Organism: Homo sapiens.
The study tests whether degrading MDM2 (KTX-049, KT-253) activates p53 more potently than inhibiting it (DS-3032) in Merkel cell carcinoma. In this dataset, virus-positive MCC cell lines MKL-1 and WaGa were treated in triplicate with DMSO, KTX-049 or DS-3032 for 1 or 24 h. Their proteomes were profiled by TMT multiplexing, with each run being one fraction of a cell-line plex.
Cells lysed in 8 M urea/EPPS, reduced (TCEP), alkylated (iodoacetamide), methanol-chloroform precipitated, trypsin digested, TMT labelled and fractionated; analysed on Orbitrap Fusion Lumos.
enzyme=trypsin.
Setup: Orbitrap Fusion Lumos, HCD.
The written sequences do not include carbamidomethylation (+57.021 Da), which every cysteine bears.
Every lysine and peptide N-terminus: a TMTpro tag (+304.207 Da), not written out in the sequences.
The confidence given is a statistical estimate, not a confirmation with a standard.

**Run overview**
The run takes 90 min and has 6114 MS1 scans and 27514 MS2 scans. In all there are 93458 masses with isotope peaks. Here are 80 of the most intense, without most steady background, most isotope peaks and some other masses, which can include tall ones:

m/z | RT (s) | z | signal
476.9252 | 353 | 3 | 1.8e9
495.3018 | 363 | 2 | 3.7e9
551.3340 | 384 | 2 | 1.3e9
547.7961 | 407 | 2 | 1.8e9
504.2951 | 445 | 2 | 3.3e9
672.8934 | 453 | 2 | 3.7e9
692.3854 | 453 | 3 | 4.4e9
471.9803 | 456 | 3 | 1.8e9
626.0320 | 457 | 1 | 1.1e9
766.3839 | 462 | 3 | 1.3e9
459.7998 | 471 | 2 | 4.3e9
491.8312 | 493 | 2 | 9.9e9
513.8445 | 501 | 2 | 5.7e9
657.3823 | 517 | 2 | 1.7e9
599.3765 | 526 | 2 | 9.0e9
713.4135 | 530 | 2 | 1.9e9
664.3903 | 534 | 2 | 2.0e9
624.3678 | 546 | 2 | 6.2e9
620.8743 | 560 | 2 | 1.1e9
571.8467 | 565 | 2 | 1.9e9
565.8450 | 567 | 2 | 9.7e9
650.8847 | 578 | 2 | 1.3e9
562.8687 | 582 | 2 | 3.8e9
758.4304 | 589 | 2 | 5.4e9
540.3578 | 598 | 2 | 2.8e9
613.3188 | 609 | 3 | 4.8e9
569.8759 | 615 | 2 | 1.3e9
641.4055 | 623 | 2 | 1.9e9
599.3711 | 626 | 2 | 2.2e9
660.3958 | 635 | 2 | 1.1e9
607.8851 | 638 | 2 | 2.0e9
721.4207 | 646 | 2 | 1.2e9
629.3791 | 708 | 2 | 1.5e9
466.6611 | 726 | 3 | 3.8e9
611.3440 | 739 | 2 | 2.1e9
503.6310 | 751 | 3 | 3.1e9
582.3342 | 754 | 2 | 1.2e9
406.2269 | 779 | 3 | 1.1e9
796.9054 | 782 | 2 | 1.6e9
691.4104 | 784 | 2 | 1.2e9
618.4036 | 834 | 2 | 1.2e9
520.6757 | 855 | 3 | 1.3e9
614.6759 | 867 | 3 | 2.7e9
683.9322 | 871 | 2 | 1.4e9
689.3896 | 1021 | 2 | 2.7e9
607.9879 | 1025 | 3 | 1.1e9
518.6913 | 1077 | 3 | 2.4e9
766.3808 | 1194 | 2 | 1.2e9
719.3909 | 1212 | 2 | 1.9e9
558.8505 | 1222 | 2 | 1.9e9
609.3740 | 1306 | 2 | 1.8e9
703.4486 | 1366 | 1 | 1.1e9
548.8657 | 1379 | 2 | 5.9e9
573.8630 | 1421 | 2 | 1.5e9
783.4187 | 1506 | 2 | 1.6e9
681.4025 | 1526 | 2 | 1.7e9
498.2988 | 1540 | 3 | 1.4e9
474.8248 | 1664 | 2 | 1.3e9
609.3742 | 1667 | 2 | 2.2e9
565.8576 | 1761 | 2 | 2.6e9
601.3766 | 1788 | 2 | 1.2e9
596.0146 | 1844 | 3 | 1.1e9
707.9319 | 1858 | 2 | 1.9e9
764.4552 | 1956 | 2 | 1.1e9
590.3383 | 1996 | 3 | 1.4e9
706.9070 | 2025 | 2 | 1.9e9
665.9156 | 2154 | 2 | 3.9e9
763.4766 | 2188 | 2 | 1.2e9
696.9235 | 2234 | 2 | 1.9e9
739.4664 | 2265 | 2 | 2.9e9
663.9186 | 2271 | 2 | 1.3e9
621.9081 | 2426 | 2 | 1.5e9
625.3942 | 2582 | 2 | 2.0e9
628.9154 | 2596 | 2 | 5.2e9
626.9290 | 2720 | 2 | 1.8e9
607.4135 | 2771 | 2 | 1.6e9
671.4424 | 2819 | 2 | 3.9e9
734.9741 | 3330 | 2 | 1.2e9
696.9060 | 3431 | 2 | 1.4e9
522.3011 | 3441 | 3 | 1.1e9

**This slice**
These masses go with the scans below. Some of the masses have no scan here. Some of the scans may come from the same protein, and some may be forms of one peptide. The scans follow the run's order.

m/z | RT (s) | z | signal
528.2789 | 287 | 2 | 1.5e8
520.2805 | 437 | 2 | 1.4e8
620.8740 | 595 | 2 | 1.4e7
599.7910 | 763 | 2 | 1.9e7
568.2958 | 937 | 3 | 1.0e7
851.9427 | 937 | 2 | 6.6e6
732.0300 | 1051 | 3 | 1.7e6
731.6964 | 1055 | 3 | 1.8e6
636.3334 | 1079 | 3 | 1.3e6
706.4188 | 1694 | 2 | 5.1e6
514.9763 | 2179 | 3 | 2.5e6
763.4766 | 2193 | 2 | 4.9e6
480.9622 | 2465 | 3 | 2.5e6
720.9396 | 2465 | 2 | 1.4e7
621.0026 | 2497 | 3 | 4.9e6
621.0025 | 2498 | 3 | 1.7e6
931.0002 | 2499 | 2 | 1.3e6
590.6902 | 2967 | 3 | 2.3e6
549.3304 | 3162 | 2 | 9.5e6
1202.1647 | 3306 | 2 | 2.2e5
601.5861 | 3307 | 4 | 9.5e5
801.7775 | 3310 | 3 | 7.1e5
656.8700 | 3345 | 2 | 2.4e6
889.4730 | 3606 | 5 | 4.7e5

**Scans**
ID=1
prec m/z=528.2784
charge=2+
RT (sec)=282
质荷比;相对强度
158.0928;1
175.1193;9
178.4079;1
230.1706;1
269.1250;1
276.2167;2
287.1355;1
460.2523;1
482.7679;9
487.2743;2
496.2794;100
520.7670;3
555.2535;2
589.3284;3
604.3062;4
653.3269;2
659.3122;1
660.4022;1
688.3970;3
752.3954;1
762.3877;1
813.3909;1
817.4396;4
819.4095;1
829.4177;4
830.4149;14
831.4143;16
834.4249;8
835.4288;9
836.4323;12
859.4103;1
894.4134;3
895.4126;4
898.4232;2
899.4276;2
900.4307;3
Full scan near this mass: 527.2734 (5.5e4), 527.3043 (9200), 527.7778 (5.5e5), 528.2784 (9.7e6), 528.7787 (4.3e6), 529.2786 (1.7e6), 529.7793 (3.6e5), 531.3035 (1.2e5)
Labelled peaks: 175.12 = y1 +R | 460.25 = y4 +GVE | 604.31 = y6 +GS | 653.33 = b4 | 752.40 = b5 +V | 158.09 = y1-NH3 | 287.14 = y2-NH3 | 589.33 = b4-CH4SO | 688.40 = b5-CH4SO | 817.44 = b6-CH4SO | 496.28 = parent-CH4SO++
Candidate sequences:
* M(+15.99)GSGVER [0.90]

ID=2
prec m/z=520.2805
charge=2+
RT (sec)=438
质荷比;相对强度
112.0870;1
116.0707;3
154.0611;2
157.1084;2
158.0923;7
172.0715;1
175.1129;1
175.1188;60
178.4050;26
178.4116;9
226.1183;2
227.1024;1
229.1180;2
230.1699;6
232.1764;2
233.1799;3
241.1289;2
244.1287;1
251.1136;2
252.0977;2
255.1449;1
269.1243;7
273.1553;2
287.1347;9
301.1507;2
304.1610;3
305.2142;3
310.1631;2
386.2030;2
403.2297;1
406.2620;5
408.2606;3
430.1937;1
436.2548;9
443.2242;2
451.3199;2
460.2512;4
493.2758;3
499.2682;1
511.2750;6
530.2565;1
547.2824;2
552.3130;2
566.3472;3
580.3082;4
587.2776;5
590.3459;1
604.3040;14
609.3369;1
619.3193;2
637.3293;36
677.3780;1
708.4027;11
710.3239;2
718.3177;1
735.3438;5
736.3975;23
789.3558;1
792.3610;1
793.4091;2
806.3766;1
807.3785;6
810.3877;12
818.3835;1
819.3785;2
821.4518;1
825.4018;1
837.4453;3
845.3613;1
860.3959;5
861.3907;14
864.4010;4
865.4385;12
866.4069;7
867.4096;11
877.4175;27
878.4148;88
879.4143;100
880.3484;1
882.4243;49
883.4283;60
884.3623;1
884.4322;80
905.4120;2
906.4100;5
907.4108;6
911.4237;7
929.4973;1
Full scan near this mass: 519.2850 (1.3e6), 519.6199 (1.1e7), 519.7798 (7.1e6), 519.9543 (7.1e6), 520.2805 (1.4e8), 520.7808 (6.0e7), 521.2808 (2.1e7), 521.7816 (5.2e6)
Against scan 1, the neutral mass is about 16.00 Da lighter. Recurring here: scan 1's y1, y4 and y6. Shifted by that mass: that scan's b4 to 637.33, b5 to 736.40.
Labelled peaks: 175.12 = y1 +R | 304.16 = y2 +E | 403.23 = y3 +V | 460.25 = y4 +G | 547.28 = y5 +S | 604.30 = y6 +G | 436.25 = b1 +M | 493.28 = b2 +G | 580.31 = b3 +S | 637.33 = b4 +G | 736.40 = b5 +V | 865.44 = b6 +E | 157.11 = y1-H2O | 158.09 = y1-NH3 | 287.13 = y2-NH3 | 386.20 = y3-NH3 | 443.22 = y4-NH3 | 530.26 = y5-NH3 | 587.28 = y6-NH3 | 619.32 = b4-H2O | 408.26 = a1 | 552.31 = a3 | 609.34 = a4 | 708.40 = a5 | 837.45 = a6 | 511.28 = parent-H2O++ | 226.12 = SGV-H2O internal | 244.13 = SGV internal | 301.15 = GSGV internal | 112.09 = immonium R-NH3 | 305.21 = cleaved tag
Candidate sequences:
* MGSGVER [0.99]

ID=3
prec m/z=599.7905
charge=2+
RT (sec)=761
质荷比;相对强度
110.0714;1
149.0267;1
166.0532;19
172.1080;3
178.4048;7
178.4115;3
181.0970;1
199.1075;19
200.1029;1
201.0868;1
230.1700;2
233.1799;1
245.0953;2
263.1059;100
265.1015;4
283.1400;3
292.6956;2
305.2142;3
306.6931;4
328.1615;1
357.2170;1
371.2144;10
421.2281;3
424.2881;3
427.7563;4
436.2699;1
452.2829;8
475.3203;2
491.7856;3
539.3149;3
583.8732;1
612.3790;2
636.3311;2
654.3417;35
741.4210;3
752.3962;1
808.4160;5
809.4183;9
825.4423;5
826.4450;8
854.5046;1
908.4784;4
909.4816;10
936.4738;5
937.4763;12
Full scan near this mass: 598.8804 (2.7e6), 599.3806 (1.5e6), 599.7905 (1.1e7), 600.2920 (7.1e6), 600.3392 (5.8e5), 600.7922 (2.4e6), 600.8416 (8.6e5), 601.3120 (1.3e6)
Labelled peaks: 166.05 = y1 +M(+15.99) | 263.11 = y2 +P | 452.28 = b1 +F | 539.31 = b2 +S | 654.34 = b3 +D | 808.42 = b5 +PG | 936.47 = b6 +Q | 199.11 = y2-CH4SO | 245.10 = y2-H2O | 636.33 = b3-H2O | 424.29 = a1 | 908.48 = a6 | 283.14 = PGQ internal | 305.21 = cleaved tag
Candidate sequences:
* FSDPGQPM(+15.99) [0.99]

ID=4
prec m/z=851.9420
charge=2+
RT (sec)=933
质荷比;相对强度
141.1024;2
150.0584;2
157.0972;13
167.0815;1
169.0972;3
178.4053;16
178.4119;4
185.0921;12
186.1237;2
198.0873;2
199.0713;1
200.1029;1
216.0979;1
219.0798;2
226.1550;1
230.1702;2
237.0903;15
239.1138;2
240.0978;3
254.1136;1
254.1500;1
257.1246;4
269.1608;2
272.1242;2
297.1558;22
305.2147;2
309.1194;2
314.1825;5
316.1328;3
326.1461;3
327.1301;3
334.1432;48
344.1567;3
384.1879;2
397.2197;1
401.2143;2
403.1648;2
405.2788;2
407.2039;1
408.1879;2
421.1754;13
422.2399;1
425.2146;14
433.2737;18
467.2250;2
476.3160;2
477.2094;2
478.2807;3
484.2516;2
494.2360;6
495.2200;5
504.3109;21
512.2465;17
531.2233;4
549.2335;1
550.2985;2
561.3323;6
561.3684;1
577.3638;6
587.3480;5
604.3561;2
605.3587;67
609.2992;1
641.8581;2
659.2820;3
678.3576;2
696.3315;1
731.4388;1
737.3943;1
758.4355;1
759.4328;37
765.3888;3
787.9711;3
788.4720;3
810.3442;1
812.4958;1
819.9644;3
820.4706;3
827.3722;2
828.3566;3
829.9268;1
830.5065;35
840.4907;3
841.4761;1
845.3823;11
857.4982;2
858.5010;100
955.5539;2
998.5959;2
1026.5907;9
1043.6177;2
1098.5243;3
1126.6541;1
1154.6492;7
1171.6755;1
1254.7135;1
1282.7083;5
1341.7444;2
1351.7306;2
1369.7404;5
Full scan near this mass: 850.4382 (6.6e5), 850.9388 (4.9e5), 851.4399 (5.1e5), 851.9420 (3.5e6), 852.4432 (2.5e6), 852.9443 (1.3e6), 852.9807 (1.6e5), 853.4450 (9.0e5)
Labelled peaks: 150.06 = y1 +M | 237.09 = y2 +S | 334.14 = y3 +P | 421.18 = y4 +S | 549.23 = y5 +Q | 845.38 = y8 +PAQ | 1098.52 = y11 +PGV | 433.27 = b1 +Q | 504.31 = b2 +A | 605.36 = b3 +T | 759.43 = b5 +PG | 858.50 = b6 +V | 955.55 = b7 +P | 1026.59 = b8 +A | 1154.65 = b9 +Q | 1282.71 = b10 +Q | 1369.74 = b11 +S | 219.08 = y2-H2O | 316.13 = y3-H2O | 403.16 = y4-H2O | 531.22 = y5-H2O | 659.28 = y6-H2O | 827.37 = y8-H2O | 828.36 = y8-NH3 | 587.35 = b3-H2O | 840.49 = b6-H2O | 841.48 = b6-NH3 | 1351.73 = b11-H2O | 405.28 = a1 | 476.32 = a2 | 577.36 = a3 | 731.44 = a5 | 830.51 = a6 | 998.60 = a8 | 1126.65 = a9 | 1254.71 = a10 | 1341.74 = a11 | 141.10 = PA-CO internal | 157.10 = GV internal | 167.08 = SP-H2O internal | 169.10 = PA internal | 185.09 = SP internal | 198.09 = QS-H2O internal | 200.10 = AQ internal | 216.10 = QS internal | 254.11 = SPS-H2O internal | 254.15 = PGV internal | 257.12 = QQ internal | 272.12 = SPS internal | 297.16 = PAQ internal | 326.15 = QQS-H2O internal | 344.16 = QQS internal | 422.24 = PGVPA internal | 425.21 = PAQQ internal | 512.25 = PAQQS internal | 550.30 = PGVPAQ internal | 609.30 = PAQQSP internal | 305.21 = cleaved tag
Candidate sequences:
* QATPGVPAQQSPSM [0.99]

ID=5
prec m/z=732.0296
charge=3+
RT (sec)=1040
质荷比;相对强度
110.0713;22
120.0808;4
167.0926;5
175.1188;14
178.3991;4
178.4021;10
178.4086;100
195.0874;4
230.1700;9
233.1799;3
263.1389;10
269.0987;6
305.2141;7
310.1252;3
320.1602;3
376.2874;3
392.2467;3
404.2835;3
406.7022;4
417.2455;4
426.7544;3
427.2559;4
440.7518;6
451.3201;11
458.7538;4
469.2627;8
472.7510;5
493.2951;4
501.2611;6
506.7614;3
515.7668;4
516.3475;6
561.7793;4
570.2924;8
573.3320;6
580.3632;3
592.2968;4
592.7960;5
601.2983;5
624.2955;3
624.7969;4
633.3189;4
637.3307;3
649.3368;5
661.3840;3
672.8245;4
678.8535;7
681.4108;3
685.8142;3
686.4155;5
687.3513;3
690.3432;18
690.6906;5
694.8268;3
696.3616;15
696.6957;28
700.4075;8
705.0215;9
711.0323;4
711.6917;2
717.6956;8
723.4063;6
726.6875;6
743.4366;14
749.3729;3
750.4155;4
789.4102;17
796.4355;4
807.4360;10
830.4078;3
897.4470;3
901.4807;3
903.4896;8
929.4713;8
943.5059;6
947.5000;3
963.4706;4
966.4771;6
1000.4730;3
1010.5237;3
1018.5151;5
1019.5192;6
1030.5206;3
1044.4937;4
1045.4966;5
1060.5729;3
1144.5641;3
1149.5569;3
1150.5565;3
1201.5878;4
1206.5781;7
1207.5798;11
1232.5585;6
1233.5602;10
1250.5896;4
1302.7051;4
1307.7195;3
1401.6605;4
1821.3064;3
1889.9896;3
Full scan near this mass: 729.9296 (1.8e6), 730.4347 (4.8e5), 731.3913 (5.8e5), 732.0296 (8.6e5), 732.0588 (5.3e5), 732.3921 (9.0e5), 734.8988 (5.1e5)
Labelled peaks: 175.12 = y1 +R | 417.25 = y3 +IE | 633.32 = y5 +SE | 690.34 = y6 +G | 789.41 = y7 +V | 637.33 = b4 | 750.42 = b5 +L | 807.44 = b6 +G | 472.75 = b7++ +H | 501.26 = b8++ +G | 624.30 = b10++ +MD | 573.33 = b4-CH4SO | 686.42 = b5-CH4SO | 743.44 = b6-CH4SO | 110.07 = immonium H | 305.21 = cleaved tag | 624.80 = b10++ isotope
Candidate sequences:
* M(+15.99)GAGLGHGMDRVGSEIER picked at isotope +2 [0.90]

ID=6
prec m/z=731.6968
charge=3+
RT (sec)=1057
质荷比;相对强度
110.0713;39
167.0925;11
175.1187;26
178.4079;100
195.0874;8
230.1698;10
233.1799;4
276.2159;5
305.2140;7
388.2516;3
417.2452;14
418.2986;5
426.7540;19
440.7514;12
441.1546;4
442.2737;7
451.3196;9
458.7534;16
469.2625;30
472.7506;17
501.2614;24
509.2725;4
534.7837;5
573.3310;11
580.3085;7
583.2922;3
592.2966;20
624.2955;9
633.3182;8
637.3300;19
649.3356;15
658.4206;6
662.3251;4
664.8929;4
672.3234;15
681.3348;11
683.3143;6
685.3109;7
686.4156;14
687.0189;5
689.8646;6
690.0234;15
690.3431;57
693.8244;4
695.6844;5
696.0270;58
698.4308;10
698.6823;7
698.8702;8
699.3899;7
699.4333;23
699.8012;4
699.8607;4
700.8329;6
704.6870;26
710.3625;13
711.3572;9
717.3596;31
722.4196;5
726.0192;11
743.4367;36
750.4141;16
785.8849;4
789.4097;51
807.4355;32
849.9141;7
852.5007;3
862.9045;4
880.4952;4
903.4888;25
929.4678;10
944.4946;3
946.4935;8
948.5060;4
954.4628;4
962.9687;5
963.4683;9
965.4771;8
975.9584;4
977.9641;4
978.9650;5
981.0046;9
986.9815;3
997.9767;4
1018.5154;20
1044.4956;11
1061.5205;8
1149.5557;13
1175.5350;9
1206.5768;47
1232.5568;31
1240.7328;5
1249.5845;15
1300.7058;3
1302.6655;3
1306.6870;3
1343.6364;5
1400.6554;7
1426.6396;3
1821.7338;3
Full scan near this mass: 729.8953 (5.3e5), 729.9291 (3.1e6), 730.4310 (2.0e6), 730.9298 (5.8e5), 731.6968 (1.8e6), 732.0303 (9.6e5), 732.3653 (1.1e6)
Labelled peaks: 175.12 = y1 +R | 417.25 = y3 +IE | 633.32 = y5 +SE | 690.34 = y6 +G | 789.41 = y7 +V | 946.49 = y8 +R(+0.98) | 1061.52 = y9 +D | 1249.58 = y11 +GM | 693.82 = y12++ +H | 509.27 = b2 +M(+15.99)G | 580.31 = b3 +A | 637.33 = b4 +G | 750.41 = b5 +L | 807.44 = b6 +G | 944.49 = b7 +H | 472.75 = b7++ | 501.26 = b8++ +G | 624.30 = b10++ +MD | 929.47 = y8-NH3 | 1044.50 = y9-NH3 | 1175.54 = y10-NH3 | 1232.56 = y11-NH3 | 685.31 = y12-NH3++ | 1426.64 = y13-NH3 | 862.90 = y17-NH3++ | 573.33 = b4-CH4SO | 686.42 = b5-CH4SO | 743.44 = b6-CH4SO | 880.50 = b7-CH4SO | 722.42 = a5 | 710.36 = parent-CH4SO+++ | 726.02 = parent-NH3+++ | 441.15 = HGMD internal | 110.07 = immonium H | 305.21 = cleaved tag
Candidate sequences:
* M(+15.99)GAGLGHGMDR(+0.98)VGSEIER [0.90]

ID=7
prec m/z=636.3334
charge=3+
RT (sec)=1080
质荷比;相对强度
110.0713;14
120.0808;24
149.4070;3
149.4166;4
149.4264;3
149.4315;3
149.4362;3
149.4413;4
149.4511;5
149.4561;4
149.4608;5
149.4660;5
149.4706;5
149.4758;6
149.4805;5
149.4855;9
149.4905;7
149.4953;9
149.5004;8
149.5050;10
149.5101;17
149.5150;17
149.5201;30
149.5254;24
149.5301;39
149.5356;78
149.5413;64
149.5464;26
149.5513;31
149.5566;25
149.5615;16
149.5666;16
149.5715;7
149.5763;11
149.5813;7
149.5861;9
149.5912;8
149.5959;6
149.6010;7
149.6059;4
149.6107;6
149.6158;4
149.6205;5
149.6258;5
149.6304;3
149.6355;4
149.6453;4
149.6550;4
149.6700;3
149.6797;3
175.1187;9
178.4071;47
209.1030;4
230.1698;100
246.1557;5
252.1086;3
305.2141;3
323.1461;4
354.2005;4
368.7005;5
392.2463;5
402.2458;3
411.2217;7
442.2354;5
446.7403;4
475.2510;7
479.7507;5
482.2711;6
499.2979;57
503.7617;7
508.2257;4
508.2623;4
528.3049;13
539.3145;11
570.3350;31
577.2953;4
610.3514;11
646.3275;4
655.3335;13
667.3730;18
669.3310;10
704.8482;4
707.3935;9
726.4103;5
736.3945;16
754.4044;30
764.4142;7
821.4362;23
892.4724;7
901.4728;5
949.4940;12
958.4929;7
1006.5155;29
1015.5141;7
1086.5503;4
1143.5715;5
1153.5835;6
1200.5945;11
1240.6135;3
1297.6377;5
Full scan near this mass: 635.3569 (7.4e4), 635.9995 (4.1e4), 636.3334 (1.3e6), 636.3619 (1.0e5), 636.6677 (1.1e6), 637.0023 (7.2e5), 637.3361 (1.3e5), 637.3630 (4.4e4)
Labelled peaks: 175.12 = y1 +R | 246.16 = y2 +A | 402.25 = y4 +GV | 499.30 = y5 +P | 570.34 = y6 +A | 707.39 = y7 +H | 354.20 = y7++ | 764.41 = y8 +G | 821.44 = y9 +G | 411.22 = y9++ | 892.47 = y10 +A | 446.74 = y10++ | 949.49 = y11 +G | 475.25 = y11++ | 1006.52 = y12 +G | 503.76 = y12++ | 1153.58 = y13 +F | 577.30 = y13++ | 1240.61 = y14 +S | 1297.64 = y15 +G | 392.25 = b1 +S | 539.31 = b2 +F | 610.35 = b3 +A | 667.37 = b4 +G | 754.40 = b5 +S | 901.47 = b6 +F | 958.49 = b7 +G | 1015.51 = b8 +G | 1086.55 = b9 +A | 1143.57 = b10 +G | 1200.59 = b11 +G | 669.33 = b12++ +H | 704.85 = b13++ +A | 482.27 = y5-NH3 | 736.39 = b5-H2O | 726.41 = a5 | 252.11 = GGH internal | 323.15 = AGGH internal | 110.07 = immonium H | 120.08 = immonium F | 305.21 = cleaved tag
Candidate sequences:
* SFAGSFGGAGGHAPGVAR [0.99]

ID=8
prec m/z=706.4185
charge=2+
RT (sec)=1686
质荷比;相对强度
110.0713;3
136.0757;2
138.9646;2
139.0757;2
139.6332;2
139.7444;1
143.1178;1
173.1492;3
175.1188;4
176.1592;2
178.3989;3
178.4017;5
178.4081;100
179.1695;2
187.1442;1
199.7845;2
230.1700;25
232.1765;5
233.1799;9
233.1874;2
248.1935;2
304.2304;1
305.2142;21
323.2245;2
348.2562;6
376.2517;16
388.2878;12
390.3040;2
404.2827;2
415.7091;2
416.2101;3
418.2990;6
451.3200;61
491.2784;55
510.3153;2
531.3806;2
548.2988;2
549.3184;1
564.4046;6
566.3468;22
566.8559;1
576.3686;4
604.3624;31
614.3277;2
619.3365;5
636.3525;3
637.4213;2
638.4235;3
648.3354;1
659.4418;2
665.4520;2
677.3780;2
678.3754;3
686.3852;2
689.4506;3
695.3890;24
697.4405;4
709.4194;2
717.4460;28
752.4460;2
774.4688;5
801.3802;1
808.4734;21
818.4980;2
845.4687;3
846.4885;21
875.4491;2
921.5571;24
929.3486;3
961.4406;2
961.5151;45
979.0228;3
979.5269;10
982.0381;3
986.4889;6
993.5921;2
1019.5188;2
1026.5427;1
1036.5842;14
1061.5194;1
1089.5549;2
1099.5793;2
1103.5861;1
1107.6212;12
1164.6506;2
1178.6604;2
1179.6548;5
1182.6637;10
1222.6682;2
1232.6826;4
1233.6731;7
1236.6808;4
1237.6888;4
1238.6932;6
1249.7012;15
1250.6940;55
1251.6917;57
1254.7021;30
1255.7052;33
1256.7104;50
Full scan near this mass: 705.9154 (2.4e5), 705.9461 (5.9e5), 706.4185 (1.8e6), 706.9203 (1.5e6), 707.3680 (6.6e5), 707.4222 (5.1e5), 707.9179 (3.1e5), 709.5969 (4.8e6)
Labelled peaks: 451.32 = y1 +K | 566.35 = y2 +D | 695.39 = y3 +E | 808.47 = y4 +L | 921.56 = y5 +I | 1036.58 = y6 +D | 376.25 = b1 +A | 491.28 = b2 +D | 604.36 = b3 +I | 717.45 = b4 +L | 846.49 = b5 +E | 961.52 = b6 +D | 549.32 = y2-NH3 | 677.38 = y3-H2O | 348.26 = a1 | 576.37 = a3 | 689.45 = a4 | 818.50 = a5 | 305.21 = cleaved tag
Candidate sequences:
* ADILEDK [0.99]

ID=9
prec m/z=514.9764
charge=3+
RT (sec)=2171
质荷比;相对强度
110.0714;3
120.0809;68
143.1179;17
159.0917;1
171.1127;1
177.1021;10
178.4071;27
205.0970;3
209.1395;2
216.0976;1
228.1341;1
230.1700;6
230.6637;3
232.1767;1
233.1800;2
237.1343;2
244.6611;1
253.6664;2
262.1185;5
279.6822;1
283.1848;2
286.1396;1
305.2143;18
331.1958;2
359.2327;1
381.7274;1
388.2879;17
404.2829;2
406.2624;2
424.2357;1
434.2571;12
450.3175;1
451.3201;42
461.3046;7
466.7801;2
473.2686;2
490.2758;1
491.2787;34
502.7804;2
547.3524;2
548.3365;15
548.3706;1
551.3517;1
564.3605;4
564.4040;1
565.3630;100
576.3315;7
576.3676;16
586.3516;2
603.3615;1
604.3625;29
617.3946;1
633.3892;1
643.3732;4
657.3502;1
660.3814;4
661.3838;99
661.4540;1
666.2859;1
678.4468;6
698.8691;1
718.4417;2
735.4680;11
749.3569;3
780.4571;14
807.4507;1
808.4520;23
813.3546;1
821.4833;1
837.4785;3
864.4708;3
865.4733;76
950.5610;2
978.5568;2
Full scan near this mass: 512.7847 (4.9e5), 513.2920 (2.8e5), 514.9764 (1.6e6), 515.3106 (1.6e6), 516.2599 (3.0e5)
Labelled peaks: 451.32 = y1 +K | 565.36 = y2 +N | 283.18 = y2++ | 678.45 = y3 +I | 735.47 = y4 +G | 434.26 = b1 +E | 491.28 = b2 +G | 604.36 = b3 +I | 661.38 = b4 +G | 808.45 = b5 +F | 865.47 = b6 +G | 978.56 = b7 +I | 547.35 = y2-H2O | 548.34 = y2-NH3 | 718.44 = y4-NH3 | 473.27 = b2-H2O | 586.35 = b3-H2O | 643.37 = b4-H2O | 406.26 = a1 | 576.37 = a3 | 633.39 = a4 | 780.46 = a5 | 837.48 = a6 | 950.56 = a7 | 143.12 = GI-CO internal | 171.11 = GI internal | 177.10 = GF-CO internal | 205.10 = GF internal | 228.13 = IN internal | 262.12 = GFG internal | 120.08 = immonium F | 305.21 = cleaved tag
Candidate sequences:
* EGIGFGINK [0.99]

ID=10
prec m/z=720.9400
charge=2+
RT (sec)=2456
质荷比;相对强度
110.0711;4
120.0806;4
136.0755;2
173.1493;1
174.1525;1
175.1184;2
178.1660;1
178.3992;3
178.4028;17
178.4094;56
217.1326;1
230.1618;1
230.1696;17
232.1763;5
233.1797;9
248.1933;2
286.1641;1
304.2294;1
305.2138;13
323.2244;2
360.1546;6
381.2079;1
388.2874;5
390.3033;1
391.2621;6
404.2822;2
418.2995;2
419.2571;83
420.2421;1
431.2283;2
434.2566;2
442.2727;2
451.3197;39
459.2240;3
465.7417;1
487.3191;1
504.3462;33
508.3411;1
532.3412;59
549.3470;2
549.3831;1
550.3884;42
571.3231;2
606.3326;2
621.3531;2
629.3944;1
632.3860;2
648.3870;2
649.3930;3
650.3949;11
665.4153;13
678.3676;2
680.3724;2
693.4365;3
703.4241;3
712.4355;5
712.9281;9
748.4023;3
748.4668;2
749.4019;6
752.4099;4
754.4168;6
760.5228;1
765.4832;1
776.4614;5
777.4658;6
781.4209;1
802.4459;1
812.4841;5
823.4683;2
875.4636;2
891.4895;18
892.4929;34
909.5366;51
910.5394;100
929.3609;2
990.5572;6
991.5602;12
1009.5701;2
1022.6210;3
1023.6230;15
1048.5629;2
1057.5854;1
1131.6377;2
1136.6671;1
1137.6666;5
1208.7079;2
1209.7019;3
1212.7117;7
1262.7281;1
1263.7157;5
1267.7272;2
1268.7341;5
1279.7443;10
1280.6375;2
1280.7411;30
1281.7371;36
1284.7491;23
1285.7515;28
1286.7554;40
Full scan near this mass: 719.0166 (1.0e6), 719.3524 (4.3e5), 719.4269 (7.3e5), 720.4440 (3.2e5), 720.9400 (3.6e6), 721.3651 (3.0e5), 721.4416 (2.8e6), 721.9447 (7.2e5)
Labelled peaks: 451.32 = y1 +K | 550.39 = y2 +V | 665.42 = y3 +D | 812.48 = y4 +F | 909.54 = y5 +P | 1022.62 = y6 +I | 419.26 = b1 +N | 532.34 = b2 +I | 629.39 = b3 +P | 776.46 = b4 +F | 891.49 = b5 +D | 990.56 = b6 +V | 648.39 = y3-NH3 | 391.26 = a1 | 504.35 = a2 | 748.47 = a4 | 360.15 = PFD internal | 459.22 = PFDV internal | 120.08 = immonium F | 305.21 = cleaved tag
Candidate sequences:
* NIPFDVK [0.99]

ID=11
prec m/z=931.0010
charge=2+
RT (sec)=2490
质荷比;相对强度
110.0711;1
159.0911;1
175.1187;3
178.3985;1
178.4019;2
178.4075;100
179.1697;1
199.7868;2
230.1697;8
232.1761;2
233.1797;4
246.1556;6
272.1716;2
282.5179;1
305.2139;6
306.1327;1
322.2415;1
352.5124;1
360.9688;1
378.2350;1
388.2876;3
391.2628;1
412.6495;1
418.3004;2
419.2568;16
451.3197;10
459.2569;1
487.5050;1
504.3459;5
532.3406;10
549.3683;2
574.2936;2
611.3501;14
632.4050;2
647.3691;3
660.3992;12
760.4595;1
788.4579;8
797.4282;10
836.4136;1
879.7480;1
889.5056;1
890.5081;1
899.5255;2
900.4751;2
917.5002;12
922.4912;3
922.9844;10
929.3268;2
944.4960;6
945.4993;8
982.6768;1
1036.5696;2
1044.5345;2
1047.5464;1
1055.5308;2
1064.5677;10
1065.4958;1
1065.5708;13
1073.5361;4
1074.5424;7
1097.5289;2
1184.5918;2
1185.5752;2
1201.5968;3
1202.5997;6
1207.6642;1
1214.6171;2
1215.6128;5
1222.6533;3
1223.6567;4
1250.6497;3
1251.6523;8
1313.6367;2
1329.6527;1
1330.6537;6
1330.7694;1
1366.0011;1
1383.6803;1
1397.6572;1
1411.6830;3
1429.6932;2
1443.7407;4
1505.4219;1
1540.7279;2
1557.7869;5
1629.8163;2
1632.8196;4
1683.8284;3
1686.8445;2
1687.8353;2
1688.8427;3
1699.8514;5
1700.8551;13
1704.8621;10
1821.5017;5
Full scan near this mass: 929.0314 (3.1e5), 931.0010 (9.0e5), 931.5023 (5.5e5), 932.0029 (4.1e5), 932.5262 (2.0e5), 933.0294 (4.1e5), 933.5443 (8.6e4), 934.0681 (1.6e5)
Labelled peaks: 451.32 = y1 +K | 611.35 = y2 +C | 797.43 = y3 +W | 944.50 = y4 +F | 1073.54 = y5 +E | 1201.60 = y6 +Q | 1329.65 = y7 +Q | 419.26 = b1 +N | 532.34 = b2 +L | 660.40 = b3 +Q | 788.46 = b4 +Q | 917.50 = b5 +E | 1064.57 = b6 +F | 1250.65 = b7 +W | 1055.53 = y5-H2O | 900.48 = b5-NH3 | 1047.55 = b6-NH3 | 391.26 = a1 | 504.35 = a2 | 632.41 = a3 | 760.46 = a4 | 889.51 = a5 | 1036.57 = a6 | 1222.65 = a7 | 922.49 = parent-NH3++ | 159.09 = immonium W | 305.21 = cleaved tag | 890.51 = a5 isotope | 1065.57 = b6 isotope | 1223.66 = a7 isotope
Candidate sequences:
* NLQQEFWCK [0.99]

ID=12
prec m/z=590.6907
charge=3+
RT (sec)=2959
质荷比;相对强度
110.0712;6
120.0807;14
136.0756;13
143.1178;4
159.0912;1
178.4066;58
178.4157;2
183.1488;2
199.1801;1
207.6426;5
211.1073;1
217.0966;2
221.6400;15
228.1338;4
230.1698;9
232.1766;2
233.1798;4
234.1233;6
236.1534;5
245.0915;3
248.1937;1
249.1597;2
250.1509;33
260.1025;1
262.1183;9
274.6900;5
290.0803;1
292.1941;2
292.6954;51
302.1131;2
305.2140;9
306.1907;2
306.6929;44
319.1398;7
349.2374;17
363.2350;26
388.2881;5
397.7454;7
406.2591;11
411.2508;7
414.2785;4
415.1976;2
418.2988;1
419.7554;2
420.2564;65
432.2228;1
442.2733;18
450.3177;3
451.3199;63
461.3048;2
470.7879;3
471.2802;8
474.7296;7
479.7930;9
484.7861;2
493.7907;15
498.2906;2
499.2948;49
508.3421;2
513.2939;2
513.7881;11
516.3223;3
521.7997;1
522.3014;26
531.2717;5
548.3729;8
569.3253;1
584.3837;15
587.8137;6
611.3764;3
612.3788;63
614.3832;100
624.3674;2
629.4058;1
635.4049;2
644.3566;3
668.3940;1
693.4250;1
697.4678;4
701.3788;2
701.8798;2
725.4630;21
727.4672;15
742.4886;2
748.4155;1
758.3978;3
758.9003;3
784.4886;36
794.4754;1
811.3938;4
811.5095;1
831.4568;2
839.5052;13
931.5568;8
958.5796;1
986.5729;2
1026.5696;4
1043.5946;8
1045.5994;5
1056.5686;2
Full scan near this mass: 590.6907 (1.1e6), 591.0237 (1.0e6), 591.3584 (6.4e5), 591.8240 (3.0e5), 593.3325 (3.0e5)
Labelled peaks: 451.32 = y1 +K | 614.38 = y2 +Y | 727.47 = y3 +I | 784.49 = y4 +G | 931.56 = y5 +F | 1045.60 = y6 +N | 442.27 = b1 +H | 221.64 = b1++ | 499.29 = b2 +G | 250.15 = b2++ | 612.38 = b3 +L | 306.69 = b3++ | 725.46 = b4 +I | 363.24 = b4++ | 839.51 = b5 +N | 420.26 = b5++ | 986.57 = b6 +F | 493.79 = b6++ | 1043.59 = b7 +G | 522.30 = b7++ | 411.25 = b5-H2O++ | 484.79 = b6-H2O++ | 1026.57 = b7-NH3 | 513.29 = b7-H2O++ | 513.79 = b7-NH3++ | 414.28 = a1 | 584.38 = a3 | 697.47 = a4 | 811.51 = a5 | 958.58 = a6 | 228.13 = IN internal | 234.12 = NF-CO internal | 262.12 = NF internal | 319.14 = NFG internal | 432.22 = INFG internal | 110.07 = immonium H | 120.08 = immonium F | 136.08 = immonium Y | 305.21 = cleaved tag
Candidate sequences:
* HGLINFGIYK [0.99]

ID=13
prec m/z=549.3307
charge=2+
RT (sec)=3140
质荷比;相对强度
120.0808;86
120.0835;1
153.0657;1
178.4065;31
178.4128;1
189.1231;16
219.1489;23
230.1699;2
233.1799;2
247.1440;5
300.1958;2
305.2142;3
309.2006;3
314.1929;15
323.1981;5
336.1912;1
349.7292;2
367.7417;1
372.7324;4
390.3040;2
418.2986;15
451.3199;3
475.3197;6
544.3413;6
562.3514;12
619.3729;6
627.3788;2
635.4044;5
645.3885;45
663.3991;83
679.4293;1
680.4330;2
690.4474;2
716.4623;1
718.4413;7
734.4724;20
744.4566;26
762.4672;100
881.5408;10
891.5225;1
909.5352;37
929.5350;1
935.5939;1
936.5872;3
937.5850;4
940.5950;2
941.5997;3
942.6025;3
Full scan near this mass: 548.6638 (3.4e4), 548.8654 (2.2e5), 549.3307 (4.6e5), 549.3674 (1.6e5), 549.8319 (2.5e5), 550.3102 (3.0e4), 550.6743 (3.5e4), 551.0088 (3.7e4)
Labelled peaks: 189.12 = y2 +VA | 336.19 = y3 +F | 418.30 = b1 +L | 475.32 = b2 +G | 562.35 = b3 +S | 663.40 = b4 +T | 762.47 = b5 +V | 909.54 = b6 +F | 544.34 = b3-H2O | 645.39 = b4-H2O | 744.46 = b5-H2O | 891.52 = b6-H2O | 390.30 = a1 | 635.40 = a4 | 734.47 = a5 | 881.54 = a6 | 219.15 = VF-CO internal | 247.14 = VF internal | 120.08 = immonium F | 305.21 = cleaved tag
Candidate sequences:
* LGSTVFVA [0.99]

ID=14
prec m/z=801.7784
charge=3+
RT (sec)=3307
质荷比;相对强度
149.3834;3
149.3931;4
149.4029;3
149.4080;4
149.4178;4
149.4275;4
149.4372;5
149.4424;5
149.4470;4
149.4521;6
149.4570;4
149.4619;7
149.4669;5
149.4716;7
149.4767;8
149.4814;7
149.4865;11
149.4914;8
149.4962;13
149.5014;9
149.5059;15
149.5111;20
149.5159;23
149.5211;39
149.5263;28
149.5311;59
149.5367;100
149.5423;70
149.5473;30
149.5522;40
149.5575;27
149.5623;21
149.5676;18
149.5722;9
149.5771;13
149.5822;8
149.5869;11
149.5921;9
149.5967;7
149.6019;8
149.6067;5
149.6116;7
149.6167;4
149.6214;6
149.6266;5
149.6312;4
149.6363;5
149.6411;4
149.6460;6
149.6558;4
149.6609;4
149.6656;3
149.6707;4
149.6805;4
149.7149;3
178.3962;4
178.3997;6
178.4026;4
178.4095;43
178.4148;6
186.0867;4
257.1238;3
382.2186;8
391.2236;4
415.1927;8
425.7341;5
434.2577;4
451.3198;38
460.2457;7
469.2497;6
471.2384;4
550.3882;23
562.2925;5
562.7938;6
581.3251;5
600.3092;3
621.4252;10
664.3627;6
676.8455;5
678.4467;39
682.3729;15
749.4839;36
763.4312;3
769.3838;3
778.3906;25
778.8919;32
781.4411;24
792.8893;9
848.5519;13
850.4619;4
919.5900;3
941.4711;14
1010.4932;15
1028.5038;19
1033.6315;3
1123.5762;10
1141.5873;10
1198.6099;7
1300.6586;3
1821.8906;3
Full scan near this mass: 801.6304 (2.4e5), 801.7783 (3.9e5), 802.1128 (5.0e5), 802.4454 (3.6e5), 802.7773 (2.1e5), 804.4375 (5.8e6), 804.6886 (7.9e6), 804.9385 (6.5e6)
Labelled peaks: 451.32 = y1 +K | 550.39 = y2 +V | 621.43 = y3 +A | 678.45 = y4 +G | 749.48 = y5 +A | 848.55 = y6 +V | 919.59 = y7 +A | 1033.63 = y8 +N | 434.26 = b1 +E | 581.33 = b2 +F | 682.37 = b3 +T | 781.44 = b4 +V | 941.47 = b5 +C | 1028.50 = b6 +S | 1141.59 = b7 +I | 1198.61 = b8 +G | 664.36 = b3-H2O | 763.43 = b4-H2O | 1010.49 = b6-H2O | 1123.58 = b7-H2O | 257.12 = ANA internal
Candidate sequences:
* EFTVCSIGTANAVAGAVK [0.99]

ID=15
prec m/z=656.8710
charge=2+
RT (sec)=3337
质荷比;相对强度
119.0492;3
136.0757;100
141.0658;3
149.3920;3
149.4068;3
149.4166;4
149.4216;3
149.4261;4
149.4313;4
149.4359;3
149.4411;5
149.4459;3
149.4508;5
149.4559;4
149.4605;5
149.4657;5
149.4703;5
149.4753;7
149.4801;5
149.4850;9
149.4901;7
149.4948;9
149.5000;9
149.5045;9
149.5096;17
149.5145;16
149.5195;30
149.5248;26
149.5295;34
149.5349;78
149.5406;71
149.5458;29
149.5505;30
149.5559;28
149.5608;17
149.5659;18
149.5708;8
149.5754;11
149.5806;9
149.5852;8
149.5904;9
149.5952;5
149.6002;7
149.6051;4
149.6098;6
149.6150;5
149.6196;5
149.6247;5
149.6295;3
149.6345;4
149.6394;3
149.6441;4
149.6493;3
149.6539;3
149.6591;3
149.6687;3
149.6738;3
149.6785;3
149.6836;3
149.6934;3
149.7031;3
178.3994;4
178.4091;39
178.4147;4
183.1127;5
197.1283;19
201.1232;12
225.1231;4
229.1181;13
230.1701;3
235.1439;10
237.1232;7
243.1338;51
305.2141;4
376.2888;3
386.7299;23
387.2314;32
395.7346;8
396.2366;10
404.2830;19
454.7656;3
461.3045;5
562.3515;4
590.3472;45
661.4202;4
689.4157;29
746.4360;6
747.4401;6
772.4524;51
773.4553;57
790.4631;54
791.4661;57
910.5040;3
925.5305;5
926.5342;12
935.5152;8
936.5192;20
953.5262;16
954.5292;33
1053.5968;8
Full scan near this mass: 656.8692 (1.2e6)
Labelled peaks: 404.28 = b1 +V | 461.30 = b2 +G | 590.35 = b3 +E | 689.42 = b4 +V | 790.46 = b5 +T | 953.53 = b6 +Y | 243.13 = y2-H2O | 772.45 = b5-H2O | 935.52 = b6-H2O | 376.29 = a1 | 562.35 = a3 | 661.42 = a4 | 925.53 = a6 | 136.08 = immonium Y | 305.21 = cleaved tag
Candidate sequences:
* VGEVTYVEL [0.98]

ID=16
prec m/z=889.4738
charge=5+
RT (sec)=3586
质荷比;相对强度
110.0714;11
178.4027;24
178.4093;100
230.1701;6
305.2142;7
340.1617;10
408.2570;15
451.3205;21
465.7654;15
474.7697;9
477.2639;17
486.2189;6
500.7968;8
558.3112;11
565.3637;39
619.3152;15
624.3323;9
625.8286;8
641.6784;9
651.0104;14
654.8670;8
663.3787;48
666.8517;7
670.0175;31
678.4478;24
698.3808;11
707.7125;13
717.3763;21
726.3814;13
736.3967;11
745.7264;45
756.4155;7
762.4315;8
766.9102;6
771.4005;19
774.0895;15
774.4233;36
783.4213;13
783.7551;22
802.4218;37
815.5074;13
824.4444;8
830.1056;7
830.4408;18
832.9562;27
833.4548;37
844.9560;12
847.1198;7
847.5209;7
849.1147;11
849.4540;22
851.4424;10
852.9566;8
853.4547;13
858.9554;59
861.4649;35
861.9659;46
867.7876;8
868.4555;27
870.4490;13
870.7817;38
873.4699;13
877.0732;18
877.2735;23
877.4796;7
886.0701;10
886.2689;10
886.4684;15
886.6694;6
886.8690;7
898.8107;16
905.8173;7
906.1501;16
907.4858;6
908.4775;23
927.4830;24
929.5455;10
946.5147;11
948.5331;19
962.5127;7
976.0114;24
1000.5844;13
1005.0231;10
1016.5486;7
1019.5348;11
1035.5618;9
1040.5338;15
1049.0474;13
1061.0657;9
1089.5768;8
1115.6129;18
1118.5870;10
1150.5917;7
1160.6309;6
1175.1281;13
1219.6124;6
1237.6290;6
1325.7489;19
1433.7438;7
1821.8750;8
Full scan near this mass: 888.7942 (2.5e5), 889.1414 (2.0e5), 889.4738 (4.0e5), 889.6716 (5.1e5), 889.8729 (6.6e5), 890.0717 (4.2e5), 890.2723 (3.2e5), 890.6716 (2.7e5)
Labelled peaks: 451.32 = y1 +K | 565.36 = y2 +N | 678.45 = y3 +L | 815.51 = y4 +H | 408.26 = y4++ | 929.55 = y5 +N | 1000.58 = y6 +A | 500.80 = y6++ | 1115.61 = y7 +D | 558.31 = y7++ | 1325.75 = y9 +PI | 663.38 = y9++ | 832.96 = y13++ | 861.46 = y14++ +G | 946.51 = y16++ +GL | 477.26 = b2 +GD | 624.33 = b3 +F | 771.40 = b4 +F | 868.46 = b5 +P | 625.83 = b8++ +PER | 802.42 = b11++ +PQQ | 858.96 = b12++ +L | 907.49 = b13++ +P | 976.01 = b14++ +H | 651.01 = b14+++ | 670.02 = b15+++ +G | 1061.07 = b16++ +L | 707.71 = b16+++ | 1089.58 = b17++ +G | 745.73 = b18+++ +G | 783.42 = b19+++ +I | 851.44 = b21+++ +GM(+15.99) | 870.45 = b22+++ +G | 654.87 = y9-NH3++ | 824.44 = y13-NH3++ | 852.96 = y14-NH3++ | 886.07 = parent-NH3^5 | 340.16 = PGGQ internal | 110.07 = immonium H | 305.21 = cleaved tag | 783.76 = b19+++ isotope | 833.45 = y13++ isotope | 853.45 = y14-NH3++ isotope | 861.97 = y14++ isotope | 870.78 = b22+++ isotope | 886.27 = parent-NH3^5 isotope | 886.47 = parent-NH3^5 2nd isotope | 886.67 = parent-NH3^5 3rd isotope
Candidate sequences:
* GDFFPPERPQQLPHGLGGIGM(+15.99)GLGPGGQPIDANHLNK [0.99]

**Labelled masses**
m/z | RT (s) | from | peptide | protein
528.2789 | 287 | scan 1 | M(+15.99)GSGVER | HNRNPM
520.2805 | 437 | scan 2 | MGSGVER | HNRNPM
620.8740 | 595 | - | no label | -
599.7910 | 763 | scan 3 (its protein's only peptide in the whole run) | FSDPGQPM(+15.99) | NAP1L4 (rests on one peptide)
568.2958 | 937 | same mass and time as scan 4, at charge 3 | QATPGVPAQQSPSM | KDM1A
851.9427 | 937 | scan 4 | QATPGVPAQQSPSM | KDM1A
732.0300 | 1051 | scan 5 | M(+15.99)GAGLGHGMDRVGSEIER picked at isotope +2 | HNRNPM
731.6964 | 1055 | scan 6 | M(+15.99)GAGLGHGMDR(+0.98)VGSEIER | HNRNPM
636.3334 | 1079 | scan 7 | SFAGSFGGAGGHAPGVAR | HNRNPM
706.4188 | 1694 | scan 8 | ADILEDK | HNRNPM
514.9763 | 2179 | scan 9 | EGIGFGINK | HNRNPM
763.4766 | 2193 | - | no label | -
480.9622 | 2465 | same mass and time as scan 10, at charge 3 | NIPFDVK | HNRNPM
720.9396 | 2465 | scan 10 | NIPFDVK | HNRNPM
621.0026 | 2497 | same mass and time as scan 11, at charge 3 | NLQQEFWCK | NUP160
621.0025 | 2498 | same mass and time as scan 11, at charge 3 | NLQQEFWCK | NUP160
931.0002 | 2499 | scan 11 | NLQQEFWCK | NUP160
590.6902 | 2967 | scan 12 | HGLINFGIYK | KDM1A
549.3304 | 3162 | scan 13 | LGSTVFVA | HNRNPM
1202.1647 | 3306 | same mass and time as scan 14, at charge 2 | EFTVCSIGTANAVAGAVK | NUP160
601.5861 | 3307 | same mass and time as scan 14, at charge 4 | EFTVCSIGTANAVAGAVK | NUP160
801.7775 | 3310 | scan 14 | EFTVCSIGTANAVAGAVK | NUP160
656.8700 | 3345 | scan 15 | VGEVTYVEL | HNRNPM (or a close relative)
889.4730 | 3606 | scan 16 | GDFFPPERPQQLPHGLGGIGM(+15.99)GLGPGGQPIDANHLNK | HNRNPM

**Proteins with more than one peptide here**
- Scans 1, 2, 5, 6, 7, 8, 9, 10, 13, 15 and 16: 9 peptides of Heterogeneous nuclear ribonucleoprotein M (HNRNPM, P52272). These scans cover residues 77-83, 95-103, 202-209, 233-239, 286-322, 337-345, 419-436, 511-517 and 633-650 of its 730 residues. 1 of the peptides could also come from a close relative.
- Scans 4 and 12: 2 peptides of Lysine-specific histone demethylase 1A (KDM1A, O60341). These scans cover residues 259-268 and 839-852 of its 852 residues.
- Scans 11 and 14: 2 peptides of Nuclear pore complex protein Nup160 (NUP160, Q12769). These scans cover residues 61-78 and 522-530 of its 1436 residues.